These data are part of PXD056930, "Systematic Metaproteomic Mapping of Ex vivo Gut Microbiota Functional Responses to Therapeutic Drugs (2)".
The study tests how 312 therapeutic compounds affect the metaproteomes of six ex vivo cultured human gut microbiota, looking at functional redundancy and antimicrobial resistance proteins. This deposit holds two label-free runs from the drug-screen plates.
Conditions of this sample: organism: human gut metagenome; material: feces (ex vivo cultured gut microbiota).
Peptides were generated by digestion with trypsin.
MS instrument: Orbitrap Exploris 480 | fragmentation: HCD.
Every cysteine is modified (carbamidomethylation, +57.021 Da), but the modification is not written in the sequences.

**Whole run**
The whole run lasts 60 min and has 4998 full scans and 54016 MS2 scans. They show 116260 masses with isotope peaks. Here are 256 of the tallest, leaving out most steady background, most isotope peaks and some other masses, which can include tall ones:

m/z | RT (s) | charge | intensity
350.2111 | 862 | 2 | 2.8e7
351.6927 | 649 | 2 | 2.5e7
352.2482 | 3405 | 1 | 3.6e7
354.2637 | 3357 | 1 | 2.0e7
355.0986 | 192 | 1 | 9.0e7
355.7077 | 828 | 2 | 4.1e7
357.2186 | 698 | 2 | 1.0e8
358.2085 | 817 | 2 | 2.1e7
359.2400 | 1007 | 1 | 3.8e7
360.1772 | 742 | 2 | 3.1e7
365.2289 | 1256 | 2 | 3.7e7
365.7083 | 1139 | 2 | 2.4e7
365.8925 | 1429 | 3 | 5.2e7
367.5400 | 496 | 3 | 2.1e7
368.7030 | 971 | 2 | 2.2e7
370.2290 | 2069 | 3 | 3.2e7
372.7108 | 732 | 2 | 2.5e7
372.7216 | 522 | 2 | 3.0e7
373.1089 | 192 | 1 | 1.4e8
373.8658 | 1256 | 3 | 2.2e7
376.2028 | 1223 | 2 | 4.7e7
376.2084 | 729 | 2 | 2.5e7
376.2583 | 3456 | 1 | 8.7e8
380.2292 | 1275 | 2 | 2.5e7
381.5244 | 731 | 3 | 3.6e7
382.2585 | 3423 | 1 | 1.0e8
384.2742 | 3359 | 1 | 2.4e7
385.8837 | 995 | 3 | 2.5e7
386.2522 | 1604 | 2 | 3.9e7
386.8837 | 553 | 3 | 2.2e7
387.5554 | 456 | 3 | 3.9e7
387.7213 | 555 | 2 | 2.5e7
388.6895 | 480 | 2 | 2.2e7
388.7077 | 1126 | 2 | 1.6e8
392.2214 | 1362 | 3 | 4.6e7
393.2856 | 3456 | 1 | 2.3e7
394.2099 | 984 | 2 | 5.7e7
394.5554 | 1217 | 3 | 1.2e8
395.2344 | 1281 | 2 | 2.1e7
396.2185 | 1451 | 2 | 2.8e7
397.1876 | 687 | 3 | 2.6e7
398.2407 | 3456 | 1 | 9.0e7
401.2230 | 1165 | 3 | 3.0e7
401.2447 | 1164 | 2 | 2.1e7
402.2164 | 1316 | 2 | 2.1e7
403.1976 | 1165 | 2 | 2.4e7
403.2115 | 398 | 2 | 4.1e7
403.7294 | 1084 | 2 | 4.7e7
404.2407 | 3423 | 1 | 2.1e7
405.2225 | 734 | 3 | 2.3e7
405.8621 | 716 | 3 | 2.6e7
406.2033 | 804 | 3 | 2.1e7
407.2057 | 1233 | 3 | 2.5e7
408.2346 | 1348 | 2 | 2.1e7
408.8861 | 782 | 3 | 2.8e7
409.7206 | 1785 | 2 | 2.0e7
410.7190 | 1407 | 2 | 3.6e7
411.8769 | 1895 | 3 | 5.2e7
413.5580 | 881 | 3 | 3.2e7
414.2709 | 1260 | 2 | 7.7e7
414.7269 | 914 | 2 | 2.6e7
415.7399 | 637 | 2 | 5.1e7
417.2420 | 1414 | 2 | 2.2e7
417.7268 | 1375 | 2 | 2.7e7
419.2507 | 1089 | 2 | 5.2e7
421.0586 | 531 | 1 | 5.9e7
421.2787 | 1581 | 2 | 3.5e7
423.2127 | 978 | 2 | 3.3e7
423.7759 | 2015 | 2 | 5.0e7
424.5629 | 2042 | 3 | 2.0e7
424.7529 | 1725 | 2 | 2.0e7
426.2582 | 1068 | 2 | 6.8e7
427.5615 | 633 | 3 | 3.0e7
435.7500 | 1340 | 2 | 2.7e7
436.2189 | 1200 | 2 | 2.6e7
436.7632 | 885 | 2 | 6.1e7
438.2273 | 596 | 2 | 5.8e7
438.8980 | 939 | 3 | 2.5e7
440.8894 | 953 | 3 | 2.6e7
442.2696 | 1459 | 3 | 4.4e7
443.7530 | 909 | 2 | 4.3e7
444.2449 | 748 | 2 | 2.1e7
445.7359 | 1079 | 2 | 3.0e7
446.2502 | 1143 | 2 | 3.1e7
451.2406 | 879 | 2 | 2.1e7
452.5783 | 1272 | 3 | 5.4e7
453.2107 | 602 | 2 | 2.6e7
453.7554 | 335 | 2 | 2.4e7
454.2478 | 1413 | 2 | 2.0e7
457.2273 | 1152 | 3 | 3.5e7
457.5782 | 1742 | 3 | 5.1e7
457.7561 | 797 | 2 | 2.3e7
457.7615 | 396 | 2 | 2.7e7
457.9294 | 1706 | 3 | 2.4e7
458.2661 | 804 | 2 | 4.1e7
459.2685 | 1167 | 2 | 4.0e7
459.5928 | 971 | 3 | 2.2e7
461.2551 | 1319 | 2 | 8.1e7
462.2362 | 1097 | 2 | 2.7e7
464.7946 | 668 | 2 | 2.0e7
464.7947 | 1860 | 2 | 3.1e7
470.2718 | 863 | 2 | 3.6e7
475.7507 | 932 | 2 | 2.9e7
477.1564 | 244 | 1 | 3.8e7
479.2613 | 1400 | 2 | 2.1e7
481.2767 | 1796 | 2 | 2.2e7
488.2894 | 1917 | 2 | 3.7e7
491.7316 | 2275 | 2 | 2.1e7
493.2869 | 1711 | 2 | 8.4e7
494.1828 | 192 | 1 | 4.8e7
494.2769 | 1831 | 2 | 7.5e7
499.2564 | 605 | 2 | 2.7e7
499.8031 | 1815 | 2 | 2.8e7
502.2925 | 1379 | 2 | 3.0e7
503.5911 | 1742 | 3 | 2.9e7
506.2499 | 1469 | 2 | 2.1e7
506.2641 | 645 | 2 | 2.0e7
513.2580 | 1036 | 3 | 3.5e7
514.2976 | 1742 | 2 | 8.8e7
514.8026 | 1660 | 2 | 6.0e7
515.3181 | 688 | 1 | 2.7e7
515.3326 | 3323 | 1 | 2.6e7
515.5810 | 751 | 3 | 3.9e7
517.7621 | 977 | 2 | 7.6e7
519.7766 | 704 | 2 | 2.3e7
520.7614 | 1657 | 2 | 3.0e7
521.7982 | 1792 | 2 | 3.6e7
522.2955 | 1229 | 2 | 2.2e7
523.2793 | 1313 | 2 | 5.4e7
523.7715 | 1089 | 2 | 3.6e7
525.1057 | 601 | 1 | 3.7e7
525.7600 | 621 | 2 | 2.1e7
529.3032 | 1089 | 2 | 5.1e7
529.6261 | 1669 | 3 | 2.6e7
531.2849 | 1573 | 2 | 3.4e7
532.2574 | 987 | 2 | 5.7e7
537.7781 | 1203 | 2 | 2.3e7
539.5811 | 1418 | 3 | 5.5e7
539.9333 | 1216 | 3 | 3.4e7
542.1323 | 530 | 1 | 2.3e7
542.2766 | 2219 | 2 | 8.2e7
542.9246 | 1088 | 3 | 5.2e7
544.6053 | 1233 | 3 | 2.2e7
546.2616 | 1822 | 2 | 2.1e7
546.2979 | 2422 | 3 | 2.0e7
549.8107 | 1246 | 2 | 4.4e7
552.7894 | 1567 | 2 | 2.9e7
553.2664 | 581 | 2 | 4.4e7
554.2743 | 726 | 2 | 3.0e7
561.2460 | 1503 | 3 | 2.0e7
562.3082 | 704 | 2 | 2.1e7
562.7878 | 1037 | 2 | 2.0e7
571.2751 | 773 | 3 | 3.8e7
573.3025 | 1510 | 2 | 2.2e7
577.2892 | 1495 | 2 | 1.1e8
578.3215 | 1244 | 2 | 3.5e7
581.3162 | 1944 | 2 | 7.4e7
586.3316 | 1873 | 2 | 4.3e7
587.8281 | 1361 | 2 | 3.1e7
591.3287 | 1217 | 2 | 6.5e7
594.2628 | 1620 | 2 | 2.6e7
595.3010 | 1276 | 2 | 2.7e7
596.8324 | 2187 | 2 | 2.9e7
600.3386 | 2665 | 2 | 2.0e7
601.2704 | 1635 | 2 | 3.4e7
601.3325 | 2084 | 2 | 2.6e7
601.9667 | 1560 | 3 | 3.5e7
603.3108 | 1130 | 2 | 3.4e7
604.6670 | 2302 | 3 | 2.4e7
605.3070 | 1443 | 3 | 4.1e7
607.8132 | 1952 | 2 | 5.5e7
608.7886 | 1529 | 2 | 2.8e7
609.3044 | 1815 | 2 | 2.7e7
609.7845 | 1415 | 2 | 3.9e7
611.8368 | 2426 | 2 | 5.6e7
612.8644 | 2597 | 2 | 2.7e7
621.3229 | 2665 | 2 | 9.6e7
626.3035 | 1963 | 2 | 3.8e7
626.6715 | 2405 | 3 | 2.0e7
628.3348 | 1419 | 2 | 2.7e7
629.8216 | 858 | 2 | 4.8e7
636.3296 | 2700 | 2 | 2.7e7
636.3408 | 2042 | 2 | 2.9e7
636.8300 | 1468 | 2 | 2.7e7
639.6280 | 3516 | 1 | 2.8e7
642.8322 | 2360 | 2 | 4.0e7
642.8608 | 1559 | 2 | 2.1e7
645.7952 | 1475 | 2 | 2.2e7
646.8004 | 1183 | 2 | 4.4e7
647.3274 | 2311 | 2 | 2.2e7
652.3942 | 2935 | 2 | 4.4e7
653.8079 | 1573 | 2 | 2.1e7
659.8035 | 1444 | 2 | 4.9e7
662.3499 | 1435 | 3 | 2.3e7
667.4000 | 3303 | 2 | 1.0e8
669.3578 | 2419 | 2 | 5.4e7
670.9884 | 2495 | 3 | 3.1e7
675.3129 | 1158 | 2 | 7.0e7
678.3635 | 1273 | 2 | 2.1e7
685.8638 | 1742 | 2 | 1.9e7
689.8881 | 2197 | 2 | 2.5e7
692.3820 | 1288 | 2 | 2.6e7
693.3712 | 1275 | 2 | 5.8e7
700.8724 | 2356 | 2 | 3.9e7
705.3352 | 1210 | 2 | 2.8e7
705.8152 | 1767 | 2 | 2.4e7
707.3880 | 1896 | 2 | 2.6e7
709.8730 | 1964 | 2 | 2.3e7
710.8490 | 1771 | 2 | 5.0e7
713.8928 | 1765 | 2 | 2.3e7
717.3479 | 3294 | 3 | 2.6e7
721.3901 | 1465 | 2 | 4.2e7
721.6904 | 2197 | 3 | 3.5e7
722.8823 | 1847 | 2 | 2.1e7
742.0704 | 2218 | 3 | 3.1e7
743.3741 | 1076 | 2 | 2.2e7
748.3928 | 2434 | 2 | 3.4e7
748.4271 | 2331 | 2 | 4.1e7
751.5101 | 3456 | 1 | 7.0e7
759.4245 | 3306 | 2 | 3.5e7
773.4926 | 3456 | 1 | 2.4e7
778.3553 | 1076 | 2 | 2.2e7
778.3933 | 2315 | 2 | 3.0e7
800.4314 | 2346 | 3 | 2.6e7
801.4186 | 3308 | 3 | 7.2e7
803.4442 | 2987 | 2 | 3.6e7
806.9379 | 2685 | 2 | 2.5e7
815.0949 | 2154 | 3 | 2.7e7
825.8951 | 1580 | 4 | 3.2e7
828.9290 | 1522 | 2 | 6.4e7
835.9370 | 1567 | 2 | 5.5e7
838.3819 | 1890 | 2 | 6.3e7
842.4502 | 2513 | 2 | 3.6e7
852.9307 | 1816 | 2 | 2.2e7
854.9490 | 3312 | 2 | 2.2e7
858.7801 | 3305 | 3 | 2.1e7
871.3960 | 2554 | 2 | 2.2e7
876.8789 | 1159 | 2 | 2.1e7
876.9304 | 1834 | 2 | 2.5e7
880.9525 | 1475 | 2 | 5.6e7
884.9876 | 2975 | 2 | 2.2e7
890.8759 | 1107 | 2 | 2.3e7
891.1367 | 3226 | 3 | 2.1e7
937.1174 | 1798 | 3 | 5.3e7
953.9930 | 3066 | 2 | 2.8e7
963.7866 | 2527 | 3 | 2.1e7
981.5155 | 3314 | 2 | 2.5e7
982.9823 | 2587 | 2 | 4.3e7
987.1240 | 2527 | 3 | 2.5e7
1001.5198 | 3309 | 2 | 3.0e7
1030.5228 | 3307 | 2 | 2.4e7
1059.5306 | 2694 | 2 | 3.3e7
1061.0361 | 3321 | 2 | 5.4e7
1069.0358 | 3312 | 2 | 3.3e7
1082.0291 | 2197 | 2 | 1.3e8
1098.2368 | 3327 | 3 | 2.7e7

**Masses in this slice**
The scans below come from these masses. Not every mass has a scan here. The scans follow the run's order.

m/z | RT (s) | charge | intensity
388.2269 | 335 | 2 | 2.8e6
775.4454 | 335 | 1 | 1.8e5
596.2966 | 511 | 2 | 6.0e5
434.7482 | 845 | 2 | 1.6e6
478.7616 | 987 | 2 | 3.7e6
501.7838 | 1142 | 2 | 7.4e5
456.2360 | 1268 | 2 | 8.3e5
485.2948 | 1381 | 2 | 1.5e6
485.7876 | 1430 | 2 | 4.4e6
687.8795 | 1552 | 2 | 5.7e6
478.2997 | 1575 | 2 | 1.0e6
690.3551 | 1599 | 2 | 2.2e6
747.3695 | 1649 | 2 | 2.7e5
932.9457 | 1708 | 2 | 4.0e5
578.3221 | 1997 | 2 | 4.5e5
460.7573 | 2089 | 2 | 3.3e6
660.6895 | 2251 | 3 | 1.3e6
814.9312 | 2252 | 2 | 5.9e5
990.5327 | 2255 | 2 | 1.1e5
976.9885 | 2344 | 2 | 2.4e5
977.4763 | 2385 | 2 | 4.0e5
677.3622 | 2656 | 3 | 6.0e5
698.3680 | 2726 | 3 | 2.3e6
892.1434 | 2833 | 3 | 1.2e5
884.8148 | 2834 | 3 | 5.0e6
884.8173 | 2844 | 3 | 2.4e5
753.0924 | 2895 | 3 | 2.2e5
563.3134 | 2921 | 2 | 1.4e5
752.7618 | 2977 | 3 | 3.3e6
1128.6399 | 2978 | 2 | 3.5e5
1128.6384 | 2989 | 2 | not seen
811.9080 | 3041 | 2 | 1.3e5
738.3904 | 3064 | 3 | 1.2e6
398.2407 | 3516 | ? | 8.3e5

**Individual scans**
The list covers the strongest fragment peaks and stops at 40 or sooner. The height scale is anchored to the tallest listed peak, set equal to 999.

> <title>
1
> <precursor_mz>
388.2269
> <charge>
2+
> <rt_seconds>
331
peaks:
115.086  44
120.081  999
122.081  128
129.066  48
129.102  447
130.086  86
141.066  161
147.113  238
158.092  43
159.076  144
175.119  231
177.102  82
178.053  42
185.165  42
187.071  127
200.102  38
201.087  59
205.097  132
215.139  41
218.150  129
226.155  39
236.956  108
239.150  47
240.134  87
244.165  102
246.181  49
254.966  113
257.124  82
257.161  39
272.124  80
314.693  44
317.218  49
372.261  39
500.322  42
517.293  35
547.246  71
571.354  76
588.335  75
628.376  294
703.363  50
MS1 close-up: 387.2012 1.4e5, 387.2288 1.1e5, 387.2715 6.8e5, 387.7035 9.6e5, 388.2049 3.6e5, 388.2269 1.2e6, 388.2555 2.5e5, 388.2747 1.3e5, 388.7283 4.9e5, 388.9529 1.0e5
Peptide call: FGAQKPK, highly likely
Identified fragments: 147.113 y1, 244.165 y2, 372.261 y3, 500.322 y4, 571.354 y5, 628.376 y6, 314.693 y6^2+, 205.097 b2, 129.102 y1-H2O, 130.086 y1-NH3, 226.155 y2-H2O, 177.102 a2, 129.066 internal-GA, 200.102 internal-AQ, 257.124 internal-GAQ, 257.161 internal-QK, 120.081 immonium F

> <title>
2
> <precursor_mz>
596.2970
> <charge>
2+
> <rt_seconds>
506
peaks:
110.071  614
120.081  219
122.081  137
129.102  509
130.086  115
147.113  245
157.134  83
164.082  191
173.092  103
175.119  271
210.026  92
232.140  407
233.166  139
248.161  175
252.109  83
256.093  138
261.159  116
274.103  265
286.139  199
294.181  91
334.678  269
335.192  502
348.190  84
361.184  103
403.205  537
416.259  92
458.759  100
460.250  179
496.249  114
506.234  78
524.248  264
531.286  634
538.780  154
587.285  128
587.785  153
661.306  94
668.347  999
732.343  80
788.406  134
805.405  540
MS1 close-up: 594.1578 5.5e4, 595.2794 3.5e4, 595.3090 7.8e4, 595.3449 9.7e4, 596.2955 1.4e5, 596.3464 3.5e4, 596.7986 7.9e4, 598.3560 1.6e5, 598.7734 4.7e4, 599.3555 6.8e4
Peptide call: KPFSAHYGER, about even
Identified fragments: 175.119 y1, 361.184 y3, 524.248 y4, 661.306 y5, 732.343 y6, 460.250 b4, 531.286 b5, 668.347 b6, 334.678 b6^2+, 506.234 y4-H2O, 587.285 p-H2O^2+, 587.785 p-NH3^2+, 110.071 immonium H, 120.081 immonium F

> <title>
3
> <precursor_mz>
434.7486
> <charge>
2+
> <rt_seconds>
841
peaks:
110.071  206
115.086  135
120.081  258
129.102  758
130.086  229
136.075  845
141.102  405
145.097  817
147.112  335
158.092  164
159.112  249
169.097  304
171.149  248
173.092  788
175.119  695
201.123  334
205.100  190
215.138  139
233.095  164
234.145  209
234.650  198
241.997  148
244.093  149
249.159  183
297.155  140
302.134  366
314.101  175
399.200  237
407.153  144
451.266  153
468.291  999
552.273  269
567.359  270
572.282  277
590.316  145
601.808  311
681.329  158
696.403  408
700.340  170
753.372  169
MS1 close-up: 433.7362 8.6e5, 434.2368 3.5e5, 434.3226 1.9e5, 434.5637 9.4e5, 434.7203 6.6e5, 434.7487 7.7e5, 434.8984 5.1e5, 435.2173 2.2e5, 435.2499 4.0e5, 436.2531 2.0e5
Peptide call: TAEVPPVR, almost certain
Identified fragments: 175.119 y1, 468.291 y4, 234.650 y4^2+, 567.359 y5, 696.403 y6, 173.092 b2, 302.134 b3, 158.092 y1-NH3, 451.266 y4-NH3, 145.097 a2

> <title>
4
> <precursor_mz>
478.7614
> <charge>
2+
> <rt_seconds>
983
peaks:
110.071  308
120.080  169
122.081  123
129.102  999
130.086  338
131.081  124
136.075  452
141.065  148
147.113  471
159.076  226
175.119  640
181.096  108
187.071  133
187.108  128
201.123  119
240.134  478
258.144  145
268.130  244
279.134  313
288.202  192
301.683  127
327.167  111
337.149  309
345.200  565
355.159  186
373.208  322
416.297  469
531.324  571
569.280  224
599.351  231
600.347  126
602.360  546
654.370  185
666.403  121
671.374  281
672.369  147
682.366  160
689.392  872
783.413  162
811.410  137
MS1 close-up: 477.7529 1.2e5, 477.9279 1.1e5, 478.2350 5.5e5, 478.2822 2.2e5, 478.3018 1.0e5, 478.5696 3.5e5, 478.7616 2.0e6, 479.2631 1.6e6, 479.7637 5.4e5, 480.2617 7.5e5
Peptide call: [-17.0265]-QGVSADKLR, almost certain
Identified fragments: 175.119 y1, 288.202 y2, 416.297 y3, 531.324 y4, 602.360 y5, 301.683 y5^2+, 689.392 y6, 345.200 y6^2+, 268.130 b3, 355.159 b4, 672.369 y6-NH3, 337.149 b4-H2O, 141.065 a2, 240.134 a3, 327.167 a4, 131.081 internal-SA-CO, 159.076 internal-SA, 187.071 internal-AD, 187.108 internal-VS, 258.144 internal-VSA

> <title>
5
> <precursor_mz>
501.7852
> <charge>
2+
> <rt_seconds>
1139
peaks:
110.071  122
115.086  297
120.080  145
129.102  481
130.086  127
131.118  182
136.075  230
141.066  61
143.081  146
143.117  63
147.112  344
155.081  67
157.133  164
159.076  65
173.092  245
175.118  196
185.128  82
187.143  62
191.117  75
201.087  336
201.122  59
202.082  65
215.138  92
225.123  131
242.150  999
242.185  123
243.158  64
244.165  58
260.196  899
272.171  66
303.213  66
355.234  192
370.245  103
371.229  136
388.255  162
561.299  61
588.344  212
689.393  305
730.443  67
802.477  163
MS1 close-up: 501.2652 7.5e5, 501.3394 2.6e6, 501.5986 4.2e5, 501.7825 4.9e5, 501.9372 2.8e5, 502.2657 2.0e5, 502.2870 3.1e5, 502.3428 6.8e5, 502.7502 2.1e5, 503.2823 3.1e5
Peptide call: AELTGLDRK, almost certain
Identified fragments: 147.112 y1, 303.213 y2, 588.344 y5, 689.393 y6, 802.477 y7, 201.087 b2, 129.102 y1-H2O, 130.086 y1-NH3, 173.092 a2

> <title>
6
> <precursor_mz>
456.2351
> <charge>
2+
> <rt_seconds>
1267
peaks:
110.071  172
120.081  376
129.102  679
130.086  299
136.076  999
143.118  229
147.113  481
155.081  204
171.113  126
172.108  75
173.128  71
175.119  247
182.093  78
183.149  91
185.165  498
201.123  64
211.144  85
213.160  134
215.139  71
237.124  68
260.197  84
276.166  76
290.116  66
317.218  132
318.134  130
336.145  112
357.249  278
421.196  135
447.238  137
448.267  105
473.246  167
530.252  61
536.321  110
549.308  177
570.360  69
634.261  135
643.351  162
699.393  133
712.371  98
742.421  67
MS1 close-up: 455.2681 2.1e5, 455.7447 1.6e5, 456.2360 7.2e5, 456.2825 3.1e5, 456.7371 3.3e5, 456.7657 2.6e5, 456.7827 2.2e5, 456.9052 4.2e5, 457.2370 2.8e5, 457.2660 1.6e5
Peptide call: QAYTMGIK, almost certain
Identified fragments: 147.113 y1, 260.197 y2, 317.218 y3, 549.308 y5, 712.371 y6, 129.102 y1-H2O, 130.086 y1-NH3, 182.093 b2-H2O, 634.261 b6-H2O, 172.108 a2, 290.116 internal-TMG, 136.076 immonium Y

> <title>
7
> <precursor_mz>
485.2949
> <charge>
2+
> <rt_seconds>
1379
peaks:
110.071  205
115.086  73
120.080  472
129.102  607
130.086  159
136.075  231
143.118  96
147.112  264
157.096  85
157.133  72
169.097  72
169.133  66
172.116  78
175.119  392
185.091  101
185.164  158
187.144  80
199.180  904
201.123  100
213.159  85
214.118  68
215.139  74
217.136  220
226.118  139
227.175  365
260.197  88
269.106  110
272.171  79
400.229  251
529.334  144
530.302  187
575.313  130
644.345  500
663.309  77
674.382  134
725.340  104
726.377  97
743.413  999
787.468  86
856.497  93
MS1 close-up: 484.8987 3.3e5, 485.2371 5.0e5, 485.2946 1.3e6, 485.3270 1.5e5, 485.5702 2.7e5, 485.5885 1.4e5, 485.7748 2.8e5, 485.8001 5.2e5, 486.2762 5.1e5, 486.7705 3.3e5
Peptide call: LIVNGNAIR, almost certain
Identified fragments: 175.119 y1, 530.302 y5, 644.345 y6, 743.413 y7, 856.497 y8, 227.175 b2, 199.180 a2, 185.164 internal-IV-CO, 213.159 internal-IV, 214.118 internal-VN

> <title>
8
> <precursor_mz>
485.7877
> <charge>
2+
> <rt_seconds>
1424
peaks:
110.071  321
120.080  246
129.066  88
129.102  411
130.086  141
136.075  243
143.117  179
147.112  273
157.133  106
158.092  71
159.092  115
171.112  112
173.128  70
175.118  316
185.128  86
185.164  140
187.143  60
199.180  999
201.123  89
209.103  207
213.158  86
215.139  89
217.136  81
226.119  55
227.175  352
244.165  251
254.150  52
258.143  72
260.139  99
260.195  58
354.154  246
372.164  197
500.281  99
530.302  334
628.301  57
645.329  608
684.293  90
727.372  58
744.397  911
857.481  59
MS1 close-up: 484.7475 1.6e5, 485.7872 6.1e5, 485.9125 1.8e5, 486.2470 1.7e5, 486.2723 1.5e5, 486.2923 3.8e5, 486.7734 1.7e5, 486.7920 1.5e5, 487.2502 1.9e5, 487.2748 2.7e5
Relative to scan 7, the neutral mass is about 0.99 Da heavier. Shared peaks include that scan's b2, y1 and y5. Moved by the same mass: scan 7's y6 to 645.329, y7 to 744.397, y8 to 857.481.
Peptide call: LIVN[+0.9840]GNAIR, almost certain
Identified fragments: 175.118 y1, 530.302 y5, 645.329 y6, 744.397 y7, 857.481 y8, 227.175 b2, 158.092 y1-NH3, 628.301 y6-NH3, 727.372 y7-NH3, 199.180 a2, 157.133 internal-AI-CO, 185.128 internal-AI, 185.164 internal-IV-CO, 213.158 internal-IV

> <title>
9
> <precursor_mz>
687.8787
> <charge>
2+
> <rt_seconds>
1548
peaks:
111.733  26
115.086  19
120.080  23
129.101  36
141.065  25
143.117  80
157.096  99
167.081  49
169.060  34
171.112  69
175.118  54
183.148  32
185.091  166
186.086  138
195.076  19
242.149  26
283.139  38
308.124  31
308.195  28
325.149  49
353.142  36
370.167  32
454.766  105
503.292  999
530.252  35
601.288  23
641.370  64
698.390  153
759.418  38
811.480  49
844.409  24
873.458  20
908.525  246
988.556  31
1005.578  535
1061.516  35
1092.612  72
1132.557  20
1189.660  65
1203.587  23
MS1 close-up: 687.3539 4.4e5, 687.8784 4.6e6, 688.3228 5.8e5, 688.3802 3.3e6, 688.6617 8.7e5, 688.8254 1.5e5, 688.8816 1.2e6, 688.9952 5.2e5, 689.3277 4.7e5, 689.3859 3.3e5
Peptide call: ANPSPPIGPALGQR, almost certain
Identified fragments: 175.118 y1, 641.370 y6, 698.390 y7, 811.480 y8, 908.525 y9, 454.766 y9^2+, 1005.578 y10, 503.292 y10^2+, 1092.612 y11, 1189.660 y12, 186.086 b2, 283.139 b3, 370.167 b4, 988.556 y10-NH3, 169.060 b2-NH3, 353.142 b4-NH3, 157.096 internal-PS-CO, 167.081 internal-PS-H2O, 185.091 internal-PS, 308.195 internal-PPI
Probable second peptide in the scan: AVAAGMNPMDLKR, charge 2, m/z 687.35; its peaks: 171.112 b2, 242.149 b3, 759.418 y6, 873.458 y7, 1061.516 y9, 1132.557 y10, 1203.587 y11

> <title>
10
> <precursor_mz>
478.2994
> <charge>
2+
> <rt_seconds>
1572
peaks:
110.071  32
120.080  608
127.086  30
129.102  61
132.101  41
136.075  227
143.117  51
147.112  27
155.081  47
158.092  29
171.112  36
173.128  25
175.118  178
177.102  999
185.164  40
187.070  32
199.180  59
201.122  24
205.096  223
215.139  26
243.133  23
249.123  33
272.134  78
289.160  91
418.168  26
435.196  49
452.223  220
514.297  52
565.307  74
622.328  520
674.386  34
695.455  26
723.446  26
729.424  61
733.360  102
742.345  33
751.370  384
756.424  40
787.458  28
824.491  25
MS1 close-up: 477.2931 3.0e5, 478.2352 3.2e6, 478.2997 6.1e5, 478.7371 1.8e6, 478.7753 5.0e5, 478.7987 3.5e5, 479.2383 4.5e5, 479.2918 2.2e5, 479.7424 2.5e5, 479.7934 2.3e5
Peptide call: LLARPTATL, about even
Identified fragments: 132.101 y1, 729.424 y7, 723.446 b7, 824.491 b8, 215.139 y2-H2O, 199.180 a2, 695.455 a7

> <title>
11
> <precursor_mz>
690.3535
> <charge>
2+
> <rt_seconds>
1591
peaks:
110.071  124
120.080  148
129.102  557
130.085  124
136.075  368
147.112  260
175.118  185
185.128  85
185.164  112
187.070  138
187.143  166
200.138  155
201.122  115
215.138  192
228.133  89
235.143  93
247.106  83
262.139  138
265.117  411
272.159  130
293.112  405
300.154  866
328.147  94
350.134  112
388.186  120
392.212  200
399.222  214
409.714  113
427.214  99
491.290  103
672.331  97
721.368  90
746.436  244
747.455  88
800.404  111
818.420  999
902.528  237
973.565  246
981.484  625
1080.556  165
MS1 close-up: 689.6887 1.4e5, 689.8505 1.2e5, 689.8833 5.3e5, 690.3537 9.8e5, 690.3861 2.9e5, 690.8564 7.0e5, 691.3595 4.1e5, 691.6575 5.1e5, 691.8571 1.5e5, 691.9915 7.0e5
Peptide call: ADIVYPTEVTSGK, almost certain
Identified fragments: 147.112 y1, 392.212 y4, 721.368 y7, 818.420 y8, 409.714 y8^2+, 981.484 y9, 1080.556 y10, 187.070 b2, 300.154 b3, 399.222 b4, 129.102 y1-H2O, 130.085 y1-NH3, 800.404 y8-H2O, 272.159 a3, 201.122 internal-VT, 328.147 internal-PTE, 427.214 internal-PTEV, 136.075 immonium Y

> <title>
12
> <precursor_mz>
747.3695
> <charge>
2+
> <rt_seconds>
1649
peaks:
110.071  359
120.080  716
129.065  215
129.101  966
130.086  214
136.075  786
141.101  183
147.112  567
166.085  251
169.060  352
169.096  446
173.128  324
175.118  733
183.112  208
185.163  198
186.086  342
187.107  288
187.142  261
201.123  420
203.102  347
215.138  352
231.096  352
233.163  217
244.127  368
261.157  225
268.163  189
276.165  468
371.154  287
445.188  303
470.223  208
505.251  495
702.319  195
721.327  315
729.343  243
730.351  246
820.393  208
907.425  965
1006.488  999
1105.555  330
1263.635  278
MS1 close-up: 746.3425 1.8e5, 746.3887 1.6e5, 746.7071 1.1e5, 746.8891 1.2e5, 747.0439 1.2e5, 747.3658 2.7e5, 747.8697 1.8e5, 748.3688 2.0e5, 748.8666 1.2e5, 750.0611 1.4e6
Peptide call: TQ[+0.9840]GTVVSVTDGICR, almost certain
Identified fragments: 175.118 y1, 505.251 y4, 721.327 y6, 820.393 y7, 907.425 y8, 1006.488 y9, 1105.555 y10, 1263.635 y12, 231.096 b2, 371.154 b4-H2O, 470.223 b5-H2O, 203.102 a2

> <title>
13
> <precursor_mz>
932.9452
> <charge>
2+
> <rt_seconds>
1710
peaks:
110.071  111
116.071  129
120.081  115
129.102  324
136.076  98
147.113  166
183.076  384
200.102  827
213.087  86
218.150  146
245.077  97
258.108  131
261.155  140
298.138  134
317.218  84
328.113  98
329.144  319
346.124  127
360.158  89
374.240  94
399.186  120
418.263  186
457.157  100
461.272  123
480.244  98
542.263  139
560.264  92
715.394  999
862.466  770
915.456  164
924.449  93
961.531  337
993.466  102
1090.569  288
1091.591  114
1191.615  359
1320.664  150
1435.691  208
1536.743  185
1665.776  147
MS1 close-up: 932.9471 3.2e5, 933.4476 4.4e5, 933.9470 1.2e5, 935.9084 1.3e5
Peptide call: AQETDETEVFPAETVAK, almost certain
Identified fragments: 147.113 y1, 218.150 y2, 317.218 y3, 418.263 y4, 715.394 y7, 862.466 y8, 961.531 y9, 1090.569 y10, 1191.615 y11, 1320.664 y12, 1435.691 y13, 1536.743 y14, 1665.776 y15, 200.102 b2, 329.144 b3, 129.102 y1-H2O, 183.076 b2-NH3, 245.077 internal-DE, 258.108 internal-QE, 298.138 internal-PAE, 328.113 internal-ETD-H2O, 346.124 internal-ETD, 399.186 internal-PAET, 120.081 immonium F

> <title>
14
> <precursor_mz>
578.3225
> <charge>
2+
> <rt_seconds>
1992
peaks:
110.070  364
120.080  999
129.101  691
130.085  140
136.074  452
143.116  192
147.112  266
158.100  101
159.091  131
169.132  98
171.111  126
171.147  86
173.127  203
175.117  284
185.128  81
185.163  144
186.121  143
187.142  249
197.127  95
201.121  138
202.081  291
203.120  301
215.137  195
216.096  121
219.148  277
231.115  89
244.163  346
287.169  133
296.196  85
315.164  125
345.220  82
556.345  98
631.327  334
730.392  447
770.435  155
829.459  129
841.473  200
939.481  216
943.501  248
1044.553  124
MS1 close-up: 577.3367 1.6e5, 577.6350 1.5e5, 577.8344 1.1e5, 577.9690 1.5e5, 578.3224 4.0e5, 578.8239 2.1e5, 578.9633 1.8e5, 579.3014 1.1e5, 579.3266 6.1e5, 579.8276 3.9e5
Peptide call: SGGLADVAGALPK, almost certain
Identified fragments: 147.112 y1, 244.163 y2, 556.345 y6, 770.435 y8, 841.473 y9, 202.081 b3, 315.164 b4, 129.101 y1-H2O, 130.085 y1-NH3, 287.169 a4

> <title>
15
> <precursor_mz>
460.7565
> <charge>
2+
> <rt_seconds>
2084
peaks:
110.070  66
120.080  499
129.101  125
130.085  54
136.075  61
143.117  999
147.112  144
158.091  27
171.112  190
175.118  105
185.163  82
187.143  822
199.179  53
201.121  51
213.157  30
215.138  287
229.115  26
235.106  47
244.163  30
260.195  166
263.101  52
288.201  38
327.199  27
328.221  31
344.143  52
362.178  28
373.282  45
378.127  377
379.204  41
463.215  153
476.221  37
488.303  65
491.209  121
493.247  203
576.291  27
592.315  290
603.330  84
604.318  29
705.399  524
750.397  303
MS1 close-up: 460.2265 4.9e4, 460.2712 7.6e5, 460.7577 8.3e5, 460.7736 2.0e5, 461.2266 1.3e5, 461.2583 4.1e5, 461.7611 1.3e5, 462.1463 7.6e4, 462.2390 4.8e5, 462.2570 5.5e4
Peptide call: AVFDDIIK, almost certain
Identified fragments: 147.112 y1, 260.195 y2, 373.282 y3, 488.303 y4, 603.330 y5, 750.397 y6, 171.112 b2, 129.101 y1-H2O, 130.085 y1-NH3, 143.117 a2, 344.143 internal-DDI, 378.127 internal-FDD, 491.209 internal-FDDI, 120.080 immonium F

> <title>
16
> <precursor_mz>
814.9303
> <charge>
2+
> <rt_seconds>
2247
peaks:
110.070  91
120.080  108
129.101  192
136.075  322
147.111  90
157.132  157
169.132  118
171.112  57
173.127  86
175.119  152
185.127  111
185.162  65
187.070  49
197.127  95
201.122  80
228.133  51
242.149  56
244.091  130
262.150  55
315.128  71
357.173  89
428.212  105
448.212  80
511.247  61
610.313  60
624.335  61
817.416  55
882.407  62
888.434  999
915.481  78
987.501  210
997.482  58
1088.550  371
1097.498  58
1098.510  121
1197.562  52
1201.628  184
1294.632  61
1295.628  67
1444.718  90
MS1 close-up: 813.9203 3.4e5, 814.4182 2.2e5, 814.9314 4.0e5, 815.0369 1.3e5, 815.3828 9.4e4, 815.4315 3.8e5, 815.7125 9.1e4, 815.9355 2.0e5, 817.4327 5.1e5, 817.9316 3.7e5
Peptide call: ALGGELTVPTLEGESR, almost certain
Identified fragments: 175.119 y1, 262.150 y2, 448.212 y4, 888.434 y8, 987.501 y9, 1088.550 y10, 1201.628 y11, 1444.718 y14, 185.127 b2, 242.149 b3, 428.212 b5, 624.335 b7-H2O, 157.132 a2, 169.132 internal-VP-CO, 171.112 internal-LG, 173.127 internal-TV-CO, 187.070 internal-GE, 197.127 internal-VP, 201.122 internal-TV, 228.133 internal-LGG, 244.091 internal-GGE, 357.173 internal-LGGE

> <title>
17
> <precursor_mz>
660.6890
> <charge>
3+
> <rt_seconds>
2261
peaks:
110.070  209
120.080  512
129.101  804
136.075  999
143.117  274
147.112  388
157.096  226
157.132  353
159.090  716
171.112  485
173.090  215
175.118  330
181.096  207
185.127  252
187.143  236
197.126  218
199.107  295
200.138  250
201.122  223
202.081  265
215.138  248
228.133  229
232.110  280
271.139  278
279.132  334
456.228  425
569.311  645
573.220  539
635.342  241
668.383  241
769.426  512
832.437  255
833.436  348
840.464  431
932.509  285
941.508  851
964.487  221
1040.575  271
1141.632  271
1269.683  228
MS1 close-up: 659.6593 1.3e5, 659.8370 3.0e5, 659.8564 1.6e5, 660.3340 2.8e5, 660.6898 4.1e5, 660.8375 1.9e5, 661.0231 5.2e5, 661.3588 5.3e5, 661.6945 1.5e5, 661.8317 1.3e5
Peptide call: VGNPTIEGATVTATVLSHGR, almost certain
Identified fragments: 175.118 y1, 456.228 y4, 569.311 y5, 668.383 y6, 769.426 y7, 840.464 y8, 941.508 y9, 1040.575 y10, 1141.632 y11, 1269.683 y13, 635.342 y13^2+, 157.096 b2, 271.139 b3, 129.101 a2, 171.112 internal-PT-CO, 173.090 internal-AT, 181.096 internal-PT-H2O, 187.143 internal-TI-CO, 197.126 internal-TI-H2O, 199.107 internal-PT, 201.122 internal-TV, 215.138 internal-TI, 110.070 immonium H

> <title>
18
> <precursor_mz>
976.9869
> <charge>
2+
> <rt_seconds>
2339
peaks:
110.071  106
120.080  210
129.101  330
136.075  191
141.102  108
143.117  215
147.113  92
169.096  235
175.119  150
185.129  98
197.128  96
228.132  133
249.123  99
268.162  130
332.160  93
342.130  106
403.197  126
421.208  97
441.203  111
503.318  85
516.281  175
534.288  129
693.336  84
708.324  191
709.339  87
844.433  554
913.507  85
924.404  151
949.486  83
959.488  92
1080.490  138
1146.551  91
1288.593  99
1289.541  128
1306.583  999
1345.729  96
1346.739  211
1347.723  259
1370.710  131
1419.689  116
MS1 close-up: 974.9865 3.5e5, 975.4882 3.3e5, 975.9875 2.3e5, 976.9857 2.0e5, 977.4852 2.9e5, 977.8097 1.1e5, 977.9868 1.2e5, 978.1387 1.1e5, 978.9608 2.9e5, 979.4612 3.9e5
Peptide call: IATTFIPEGVTDGNGGEFK, highly likely
Identified fragments: 147.113 y1, 708.324 y7, 924.404 y9, 1080.490 y11, 1306.583 y13, 1419.689 y14, 185.129 b2, 534.288 b5, 129.101 y1-H2O, 1288.593 y13-H2O, 1289.541 y13-NH3, 268.162 b3-H2O, 516.281 b5-H2O, 421.208 internal-ATTF, 120.080 immonium F

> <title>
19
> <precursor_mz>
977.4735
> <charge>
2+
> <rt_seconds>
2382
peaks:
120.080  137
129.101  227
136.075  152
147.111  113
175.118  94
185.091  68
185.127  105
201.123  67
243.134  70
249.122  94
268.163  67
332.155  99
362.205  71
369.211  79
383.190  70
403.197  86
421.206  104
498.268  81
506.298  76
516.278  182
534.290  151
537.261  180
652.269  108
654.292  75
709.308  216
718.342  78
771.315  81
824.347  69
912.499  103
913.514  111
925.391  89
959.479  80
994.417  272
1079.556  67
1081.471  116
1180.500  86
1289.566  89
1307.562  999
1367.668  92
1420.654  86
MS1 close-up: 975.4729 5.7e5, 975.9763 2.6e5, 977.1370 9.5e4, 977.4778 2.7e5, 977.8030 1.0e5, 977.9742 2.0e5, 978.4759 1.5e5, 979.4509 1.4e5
Compared with scan 18, this peptide measures about 0.97 Da heavier. Recurring here: scan 18's b2, b5 and y1. Shifted by that mass: scan 18's y7 to 709.308, y9 to 925.391, y11 to 1081.471, y13 to 1307.562, y14 to 1420.654.
Peptide call: IATTFIPEGVTDGN[+0.9840]GGEFK, almost certain
Identified fragments: 147.111 y1, 537.261 y5, 709.308 y7, 824.347 y8, 925.391 y9, 1081.471 y11, 1307.562 y13, 654.292 y13^2+, 1420.654 y14, 185.127 b2, 534.290 b5, 129.101 y1-H2O, 1289.566 y13-H2O, 268.163 b3-H2O, 369.211 b4-H2O, 516.278 b5-H2O, 201.123 internal-VT, 249.122 internal-TF, 362.205 internal-TFI, 383.190 internal-PEGV, 421.206 internal-ATTF, 120.080 immonium F

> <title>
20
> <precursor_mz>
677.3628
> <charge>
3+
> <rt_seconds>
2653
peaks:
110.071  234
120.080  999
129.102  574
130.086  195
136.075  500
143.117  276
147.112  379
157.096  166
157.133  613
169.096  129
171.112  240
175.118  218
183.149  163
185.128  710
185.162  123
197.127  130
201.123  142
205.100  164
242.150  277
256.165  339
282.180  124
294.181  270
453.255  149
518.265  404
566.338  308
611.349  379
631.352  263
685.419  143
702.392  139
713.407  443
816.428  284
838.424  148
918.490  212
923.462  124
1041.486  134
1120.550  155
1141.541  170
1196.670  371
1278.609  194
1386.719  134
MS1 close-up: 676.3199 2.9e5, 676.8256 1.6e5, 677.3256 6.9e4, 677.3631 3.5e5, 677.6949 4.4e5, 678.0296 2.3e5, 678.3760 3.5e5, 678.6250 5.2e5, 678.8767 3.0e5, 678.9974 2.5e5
Peptide call: IAAVLQGVHNNYDIDLFK, highly likely
Identified fragments: 147.112 y1, 294.181 y2, 1141.541 y9, 1278.609 y10, 838.424 y14^2+, 185.128 b2, 256.165 b3, 129.102 y1-H2O, 130.086 y1-NH3, 157.133 a2, 143.117 internal-AV-CO, 157.096 internal-GV, 171.112 internal-AV, 242.150 internal-LQ, 110.071 immonium H, 120.080 immonium F, 136.075 immonium Y

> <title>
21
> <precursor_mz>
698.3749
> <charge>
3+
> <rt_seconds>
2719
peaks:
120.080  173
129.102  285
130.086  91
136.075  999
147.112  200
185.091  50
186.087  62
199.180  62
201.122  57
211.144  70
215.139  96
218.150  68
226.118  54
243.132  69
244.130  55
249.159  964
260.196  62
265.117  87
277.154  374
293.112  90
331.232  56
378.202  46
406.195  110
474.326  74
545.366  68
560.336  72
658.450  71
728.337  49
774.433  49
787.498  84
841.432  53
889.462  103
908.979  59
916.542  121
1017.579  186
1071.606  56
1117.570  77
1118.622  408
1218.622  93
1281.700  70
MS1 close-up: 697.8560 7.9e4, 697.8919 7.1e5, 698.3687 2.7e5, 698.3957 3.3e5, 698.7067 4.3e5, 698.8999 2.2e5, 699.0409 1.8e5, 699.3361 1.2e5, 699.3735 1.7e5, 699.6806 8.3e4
Peptide call: IYELLDKTDIDDVTQLAK, almost certain
Identified fragments: 147.112 y1, 218.150 y2, 331.232 y3, 560.336 y5, 774.433 y7, 889.462 y8, 1117.570 y10, 1218.622 y11, 908.979 y16^2+, 277.154 b2, 406.195 b3, 129.102 y1-H2O, 130.086 y1-NH3, 201.122 y2-NH3, 249.159 a2, 378.202 a3, 215.139 internal-EL-CO, 243.132 internal-EL, 244.130 internal-DK, 265.117 internal-YE-CO, 293.112 internal-YE, 136.075 immonium Y

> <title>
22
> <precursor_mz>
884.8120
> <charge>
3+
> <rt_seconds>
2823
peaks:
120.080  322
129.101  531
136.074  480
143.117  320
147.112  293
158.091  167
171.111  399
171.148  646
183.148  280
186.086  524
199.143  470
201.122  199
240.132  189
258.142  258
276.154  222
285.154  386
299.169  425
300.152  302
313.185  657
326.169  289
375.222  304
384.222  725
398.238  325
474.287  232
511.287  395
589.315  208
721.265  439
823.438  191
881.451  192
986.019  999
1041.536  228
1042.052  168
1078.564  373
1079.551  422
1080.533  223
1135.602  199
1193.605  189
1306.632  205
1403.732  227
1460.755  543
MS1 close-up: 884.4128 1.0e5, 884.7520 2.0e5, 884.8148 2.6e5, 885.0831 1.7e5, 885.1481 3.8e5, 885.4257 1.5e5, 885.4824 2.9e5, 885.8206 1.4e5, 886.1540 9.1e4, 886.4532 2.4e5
Peptide call: VVNALGQPIDGKGPINTELFDVVEK, almost certain
Identified fragments: 147.112 y1, 276.154 y2, 375.222 y3, 474.287 y4, 589.315 y5, 1079.551 y9, 1193.605 y10, 1403.732 y12, 1460.755 y13, 823.438 y15^2+, 986.019 y18^2+, 1078.564 y20^2+, 199.143 b2, 313.185 b3, 384.222 b4, 129.101 y1-H2O, 258.142 y2-H2O, 1041.536 y19-NH3^2+, 171.148 a2, 143.117 internal-LG-CO, 158.091 internal-NA-CO, 171.111 internal-LG, 186.086 internal-NA, 285.154 internal-VNA, 299.169 internal-NAL, 326.169 internal-PID, 398.238 internal-VNAL, 511.287 internal-PIDGK, 120.080 immonium F

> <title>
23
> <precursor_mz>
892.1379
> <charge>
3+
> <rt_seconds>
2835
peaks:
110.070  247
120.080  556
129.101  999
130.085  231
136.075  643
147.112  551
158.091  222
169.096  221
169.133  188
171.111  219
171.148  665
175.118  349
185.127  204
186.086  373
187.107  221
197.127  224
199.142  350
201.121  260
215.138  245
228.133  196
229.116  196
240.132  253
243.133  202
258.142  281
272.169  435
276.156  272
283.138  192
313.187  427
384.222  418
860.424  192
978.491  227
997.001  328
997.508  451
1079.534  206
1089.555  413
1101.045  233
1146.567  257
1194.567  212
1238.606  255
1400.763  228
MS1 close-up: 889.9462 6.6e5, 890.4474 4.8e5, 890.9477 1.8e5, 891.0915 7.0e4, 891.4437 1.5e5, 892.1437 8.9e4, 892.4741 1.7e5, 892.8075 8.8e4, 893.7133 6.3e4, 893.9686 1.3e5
Peptide call: VVNALGQPIDGKGPINTELFDVVEK with a sodium ion in place of a proton (+21.982 Da) (unlocalised), about even
Identified fragments: 147.112 y1, 276.156 y2, 978.491 y8, 1079.534 y9, 997.001 y18^2+, 1089.555 y20^2+, 1238.606 y23^2+, 199.142 b2, 313.187 b3, 384.222 b4, 1101.045 b21^2+, 129.101 y1-H2O, 130.085 y1-NH3, 258.142 y2-H2O, 171.148 a2, 283.138 internal-GQP, 120.080 immonium F, 997.508 y18^2+ isotope

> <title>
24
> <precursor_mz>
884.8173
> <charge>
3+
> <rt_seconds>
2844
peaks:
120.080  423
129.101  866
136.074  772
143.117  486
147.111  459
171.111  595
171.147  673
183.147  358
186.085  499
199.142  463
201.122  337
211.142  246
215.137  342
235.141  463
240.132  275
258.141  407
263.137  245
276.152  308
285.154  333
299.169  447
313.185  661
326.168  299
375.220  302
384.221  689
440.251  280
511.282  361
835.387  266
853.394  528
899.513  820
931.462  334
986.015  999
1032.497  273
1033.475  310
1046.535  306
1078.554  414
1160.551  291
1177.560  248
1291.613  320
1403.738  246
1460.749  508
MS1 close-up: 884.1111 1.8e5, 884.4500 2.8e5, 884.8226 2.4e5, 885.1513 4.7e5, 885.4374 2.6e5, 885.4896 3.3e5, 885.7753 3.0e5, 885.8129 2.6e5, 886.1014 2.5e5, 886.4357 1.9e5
The same precursor as scan 22 and at about the same time. Shared peaks include that scan's b4, y1, y2, y3, y12, y13, y18^2+ and y20^2+.
Peptide call: VVNALGQPIDGKGPINTELFDVVEK, highly likely
Identified fragments: 147.111 y1, 276.152 y2, 375.220 y3, 1403.738 y12, 1460.749 y13, 986.015 y18^2+, 1078.554 y20^2+, 199.142 b2, 313.185 b3, 384.221 b4, 129.101 y1-H2O, 258.141 y2-H2O, 171.147 a2, 285.154 internal-VNA, 299.169 internal-NAL, 326.168 internal-PID, 511.282 internal-PIDGK, 120.080 immonium F

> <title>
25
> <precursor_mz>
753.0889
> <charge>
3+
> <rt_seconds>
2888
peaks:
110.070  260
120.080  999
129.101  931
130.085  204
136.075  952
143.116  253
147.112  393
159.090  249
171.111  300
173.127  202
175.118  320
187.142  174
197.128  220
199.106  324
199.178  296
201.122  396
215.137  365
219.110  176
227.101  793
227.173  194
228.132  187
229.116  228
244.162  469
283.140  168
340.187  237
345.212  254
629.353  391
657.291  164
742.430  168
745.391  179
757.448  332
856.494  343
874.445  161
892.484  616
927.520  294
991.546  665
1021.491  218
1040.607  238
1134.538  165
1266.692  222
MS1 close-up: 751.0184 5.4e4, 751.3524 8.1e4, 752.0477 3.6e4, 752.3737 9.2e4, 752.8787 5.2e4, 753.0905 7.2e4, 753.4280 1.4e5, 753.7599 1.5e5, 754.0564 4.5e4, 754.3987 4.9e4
Peptide call: VSVN[+0.9840]HLVAAVPELANIANVTPK, more likely than not
Identified fragments: 147.112 y1, 244.162 y2, 345.212 y3, 629.353 y6, 742.430 y7, 856.494 y8, 927.520 y9, 1040.607 y10, 1266.692 y12, 892.484 b9, 991.546 b10, 129.101 y1-H2O, 130.085 y1-NH3, 340.187 internal-PEL, 110.070 immonium H

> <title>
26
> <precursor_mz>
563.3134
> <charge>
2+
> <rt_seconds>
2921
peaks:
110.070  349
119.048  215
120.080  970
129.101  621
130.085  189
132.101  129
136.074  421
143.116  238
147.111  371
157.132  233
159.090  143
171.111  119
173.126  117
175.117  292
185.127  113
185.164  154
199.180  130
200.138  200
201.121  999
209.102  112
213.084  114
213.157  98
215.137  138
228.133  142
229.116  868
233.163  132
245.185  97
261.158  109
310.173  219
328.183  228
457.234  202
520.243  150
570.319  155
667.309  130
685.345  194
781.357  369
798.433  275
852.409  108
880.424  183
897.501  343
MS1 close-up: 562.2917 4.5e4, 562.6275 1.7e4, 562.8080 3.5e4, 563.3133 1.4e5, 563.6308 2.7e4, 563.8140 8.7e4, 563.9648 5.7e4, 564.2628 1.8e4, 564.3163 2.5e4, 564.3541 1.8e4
Peptide call: VEVLDLFYK, almost certain
Identified fragments: 147.111 y1, 310.173 y2, 570.319 y4, 685.345 y5, 798.433 y6, 897.501 y7, 229.116 b2, 328.183 b3, 129.101 y1-H2O, 130.085 y1-NH3, 201.121 a2, 185.164 internal-VL-CO, 213.157 internal-VL, 233.163 internal-LF-CO, 261.158 internal-LF, 120.080 immonium F, 136.074 immonium Y

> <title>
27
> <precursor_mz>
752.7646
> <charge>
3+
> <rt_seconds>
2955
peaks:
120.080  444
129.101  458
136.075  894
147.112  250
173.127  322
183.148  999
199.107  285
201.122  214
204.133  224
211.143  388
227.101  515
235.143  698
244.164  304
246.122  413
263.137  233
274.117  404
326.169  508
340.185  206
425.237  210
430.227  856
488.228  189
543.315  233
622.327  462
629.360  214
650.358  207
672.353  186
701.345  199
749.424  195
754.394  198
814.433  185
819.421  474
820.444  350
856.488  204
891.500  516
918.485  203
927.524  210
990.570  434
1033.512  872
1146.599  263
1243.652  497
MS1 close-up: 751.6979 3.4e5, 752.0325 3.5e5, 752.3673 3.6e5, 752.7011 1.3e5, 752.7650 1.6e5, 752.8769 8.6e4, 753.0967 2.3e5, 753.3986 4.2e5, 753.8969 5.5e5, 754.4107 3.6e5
Peptide call: VSVNHLVAAVPELANIANVTPK, highly likely
Identified fragments: 147.112 y1, 244.164 y2, 629.360 y6, 856.488 y8, 927.524 y9, 650.358 b6, 749.424 b7, 891.500 b9, 990.570 b10, 129.101 y1-H2O
Probable second peptide in the scan: VYPIDVFELPEGK, charge 2, m/z 753.39; its peaks: 204.133 y2, 263.137 b2, 430.227 y4, 543.315 y5, 672.353 y6, 819.421 y7, 918.485 y8, 1033.512 y9, 1146.599 y10, 1243.652 y11

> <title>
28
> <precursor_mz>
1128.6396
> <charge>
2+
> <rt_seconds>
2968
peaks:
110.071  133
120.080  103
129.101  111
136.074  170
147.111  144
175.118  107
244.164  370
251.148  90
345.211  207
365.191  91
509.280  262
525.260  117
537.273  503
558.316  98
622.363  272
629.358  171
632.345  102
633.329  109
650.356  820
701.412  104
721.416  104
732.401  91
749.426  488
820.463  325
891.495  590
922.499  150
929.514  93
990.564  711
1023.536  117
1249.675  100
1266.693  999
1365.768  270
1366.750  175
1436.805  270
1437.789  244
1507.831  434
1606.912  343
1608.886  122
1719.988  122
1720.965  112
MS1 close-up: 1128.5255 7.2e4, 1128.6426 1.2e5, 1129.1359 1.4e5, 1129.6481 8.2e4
The same neutral mass as scan 27, in a different charge state and at about the same time. Shared peaks include scan 27's b6, b7, b9, b10, y1, y2 and y6.
Peptide call: VSVNHLVAAVPELANIANVTPK, almost certain
Identified fragments: 147.111 y1, 244.164 y2, 345.211 y3, 558.316 y5, 629.358 y6, 1266.693 y12, 1365.768 y13, 1436.805 y14, 1507.831 y15, 1606.912 y16, 1719.988 y17, 537.273 b5, 650.356 b6, 749.426 b7, 820.463 b8, 891.495 b9, 990.564 b10, 129.101 y1-H2O, 1249.675 y12-NH3, 632.345 b6-H2O, 633.329 b6-NH3, 732.401 b7-NH3, 509.280 a5, 622.363 a6, 251.148 internal-HL, 365.191 internal-NHL, 525.260 internal-PELAN, 110.071 immonium H

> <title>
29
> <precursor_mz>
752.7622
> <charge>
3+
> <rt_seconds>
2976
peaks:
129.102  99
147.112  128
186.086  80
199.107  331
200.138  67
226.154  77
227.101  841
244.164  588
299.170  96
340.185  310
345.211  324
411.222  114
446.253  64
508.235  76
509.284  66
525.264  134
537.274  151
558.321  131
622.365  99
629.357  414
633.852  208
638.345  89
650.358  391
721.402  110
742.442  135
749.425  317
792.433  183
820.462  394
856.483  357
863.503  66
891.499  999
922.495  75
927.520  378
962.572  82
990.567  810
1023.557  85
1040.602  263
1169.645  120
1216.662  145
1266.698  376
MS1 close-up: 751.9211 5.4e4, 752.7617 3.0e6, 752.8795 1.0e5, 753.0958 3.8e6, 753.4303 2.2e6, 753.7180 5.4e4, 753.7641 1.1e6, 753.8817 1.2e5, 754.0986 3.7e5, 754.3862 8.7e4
Same neutral mass as scan 28, in a different charge state and at about the same time. Shared peaks include scan 28's b9, b10, y1, y2, y3, y5, y6 and y12.
Peptide call: VSVNHLVAAVPELANIANVTPK, almost certain
Identified fragments: 147.112 y1, 244.164 y2, 345.211 y3, 558.321 y5, 629.357 y6, 742.442 y7, 856.483 y8, 927.520 y9, 1040.602 y10, 1169.645 y11, 1266.698 y12, 633.852 y12^2+, 537.274 b5, 650.358 b6, 749.425 b7, 820.462 b8, 891.499 b9, 446.253 b9^2+, 990.567 b10, 1216.662 b12, 129.102 y1-H2O, 226.154 y2-H2O, 622.365 a6, 863.503 a9, 962.572 a10, 186.086 internal-AN, 199.107 internal-TP, 227.101 internal-PE, 299.170 internal-LAN, 340.185 internal-PEL, 411.222 internal-PELA, 525.264 internal-PELAN, 638.345 internal-PELANI

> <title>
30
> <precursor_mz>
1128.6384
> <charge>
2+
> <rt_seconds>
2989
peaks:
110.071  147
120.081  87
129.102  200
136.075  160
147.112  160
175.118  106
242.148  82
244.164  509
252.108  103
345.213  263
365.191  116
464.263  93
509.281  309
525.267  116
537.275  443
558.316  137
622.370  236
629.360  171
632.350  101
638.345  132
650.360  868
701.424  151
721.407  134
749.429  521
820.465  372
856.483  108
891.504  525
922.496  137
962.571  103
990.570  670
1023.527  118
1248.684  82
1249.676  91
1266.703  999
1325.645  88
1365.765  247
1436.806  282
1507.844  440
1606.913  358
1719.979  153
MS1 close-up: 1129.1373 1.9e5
The same precursor as scan 28 and at about the same time. Recurring here: scan 28's y5, y6, y12, y13, y14, y15, y16 and y17.
Peptide call: VSVNHLVAAVPELANIANVTPK, almost certain
Identified fragments: 147.112 y1, 244.164 y2, 345.213 y3, 558.316 y5, 629.360 y6, 856.483 y8, 1266.703 y12, 1365.765 y13, 1436.806 y14, 1507.844 y15, 1606.913 y16, 1719.979 y17, 537.275 b5, 650.360 b6, 749.429 b7, 820.465 b8, 891.504 b9, 990.570 b10, 129.102 y1-H2O, 1248.684 y12-H2O, 1249.676 y12-NH3, 632.350 b6-H2O, 509.281 a5, 962.571 a10, 242.148 internal-VAA, 252.108 internal-NH, 365.191 internal-NHL, 464.263 internal-VNHL, 525.267 internal-PELAN, 638.345 internal-PELANI, 110.071 immonium H

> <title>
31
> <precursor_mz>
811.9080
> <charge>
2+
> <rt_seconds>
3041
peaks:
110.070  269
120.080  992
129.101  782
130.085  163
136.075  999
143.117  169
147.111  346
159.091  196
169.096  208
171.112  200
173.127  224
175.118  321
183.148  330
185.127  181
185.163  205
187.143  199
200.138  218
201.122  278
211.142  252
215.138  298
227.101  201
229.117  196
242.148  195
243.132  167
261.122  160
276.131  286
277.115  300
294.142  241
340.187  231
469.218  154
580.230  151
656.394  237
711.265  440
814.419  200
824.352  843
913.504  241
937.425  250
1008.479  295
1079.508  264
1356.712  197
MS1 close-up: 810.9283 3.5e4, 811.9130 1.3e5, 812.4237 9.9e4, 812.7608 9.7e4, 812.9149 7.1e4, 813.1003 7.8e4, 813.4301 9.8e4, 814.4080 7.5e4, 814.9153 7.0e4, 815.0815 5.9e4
Peptide call: SLKNELEVVEGMQF, more likely than not
Identified fragments: 294.142 y2, 201.122 b2, 814.419 b7, 913.504 b8, 277.115 y2-NH3, 173.127 a2, 120.080 immonium F

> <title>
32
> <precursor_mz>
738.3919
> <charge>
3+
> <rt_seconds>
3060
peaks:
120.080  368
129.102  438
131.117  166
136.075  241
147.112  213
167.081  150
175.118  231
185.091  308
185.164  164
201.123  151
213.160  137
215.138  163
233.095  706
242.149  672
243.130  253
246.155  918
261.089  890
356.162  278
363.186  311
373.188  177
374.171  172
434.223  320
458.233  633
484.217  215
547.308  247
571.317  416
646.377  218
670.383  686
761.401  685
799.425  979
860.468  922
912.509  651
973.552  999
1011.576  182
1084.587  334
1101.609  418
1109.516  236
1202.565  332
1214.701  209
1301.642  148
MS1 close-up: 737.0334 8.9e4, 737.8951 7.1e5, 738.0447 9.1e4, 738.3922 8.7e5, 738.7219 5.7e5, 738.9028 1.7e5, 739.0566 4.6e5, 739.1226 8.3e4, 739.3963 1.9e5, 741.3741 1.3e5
Peptide call: AKEDLIEMSGQVLEVLPDAR, highly likely
Identified fragments: 175.118 y1, 246.155 y2, 458.233 y4, 571.317 y5, 912.509 y8, 1011.576 y9, 1202.565 b11, 1301.642 b12
Probable second peptide in the scan: EMLQLVDVLASEK, charge 2, m/z 737.90; its peaks: 147.112 y1, 261.089 b2, 363.186 y3, 374.171 b3, 434.223 y4, 547.308 y5, 646.377 y6, 761.401 y7, 860.468 y8, 973.552 y9, 1101.609 y10, 1214.701 y11

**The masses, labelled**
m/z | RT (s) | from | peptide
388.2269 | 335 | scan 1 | FGAQKPK
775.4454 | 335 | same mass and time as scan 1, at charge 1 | FGAQKPK
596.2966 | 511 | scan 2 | KPFSAHYGER (uncertain)
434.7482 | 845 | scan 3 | TAEVPPVR
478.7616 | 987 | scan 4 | [-17.0265]-QGVSADKLR
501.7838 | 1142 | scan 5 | AELTGLDRK
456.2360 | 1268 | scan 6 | QAYTMGIK
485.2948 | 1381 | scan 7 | LIVNGNAIR
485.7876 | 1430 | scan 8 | LIVN[+0.9840]GNAIR
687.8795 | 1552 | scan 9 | ANPSPPIGPALGQR
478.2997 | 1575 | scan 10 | LLARPTATL (only a guess)
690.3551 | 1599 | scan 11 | ADIVYPTEVTSGK
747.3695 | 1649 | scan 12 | TQ[+0.9840]GTVVSVTDGICR
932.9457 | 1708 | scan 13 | AQETDETEVFPAETVAK
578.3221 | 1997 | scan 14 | SGGLADVAGALPK
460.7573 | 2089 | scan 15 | AVFDDIIK
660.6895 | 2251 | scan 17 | VGNPTIEGATVTATVLSHGR
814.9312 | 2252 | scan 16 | ALGGELTVPTLEGESR
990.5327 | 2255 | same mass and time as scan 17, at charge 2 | VGNPTIEGATVTATVLSHGR
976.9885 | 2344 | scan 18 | IATTFIPEGVTDGNGGEFK
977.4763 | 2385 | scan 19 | IATTFIPEGVTDGN[+0.9840]GGEFK
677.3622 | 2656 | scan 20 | IAAVLQGVHNNYDIDLFK
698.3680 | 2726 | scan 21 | IYELLDKTDIDDVTQLAK
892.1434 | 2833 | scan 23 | VVNALGQPIDGKGPINTELFDVVEK plus a sodium ion in place of a proton (+21.982 Da), site not determined (only a guess)
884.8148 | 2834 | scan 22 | VVNALGQPIDGKGPINTELFDVVEK
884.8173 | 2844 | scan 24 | VVNALGQPIDGKGPINTELFDVVEK
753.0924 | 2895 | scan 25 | VSVN[+0.9840]HLVAAVPELANIANVTPK (uncertain)
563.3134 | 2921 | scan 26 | VEVLDLFYK
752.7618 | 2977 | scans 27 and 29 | VSVNHLVAAVPELANIANVTPK
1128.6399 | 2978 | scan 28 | VSVNHLVAAVPELANIANVTPK
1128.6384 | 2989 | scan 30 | VSVNHLVAAVPELANIANVTPK
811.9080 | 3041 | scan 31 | SLKNELEVVEGMQF (uncertain)
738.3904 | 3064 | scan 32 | AKEDLIEMSGQVLEVLPDAR
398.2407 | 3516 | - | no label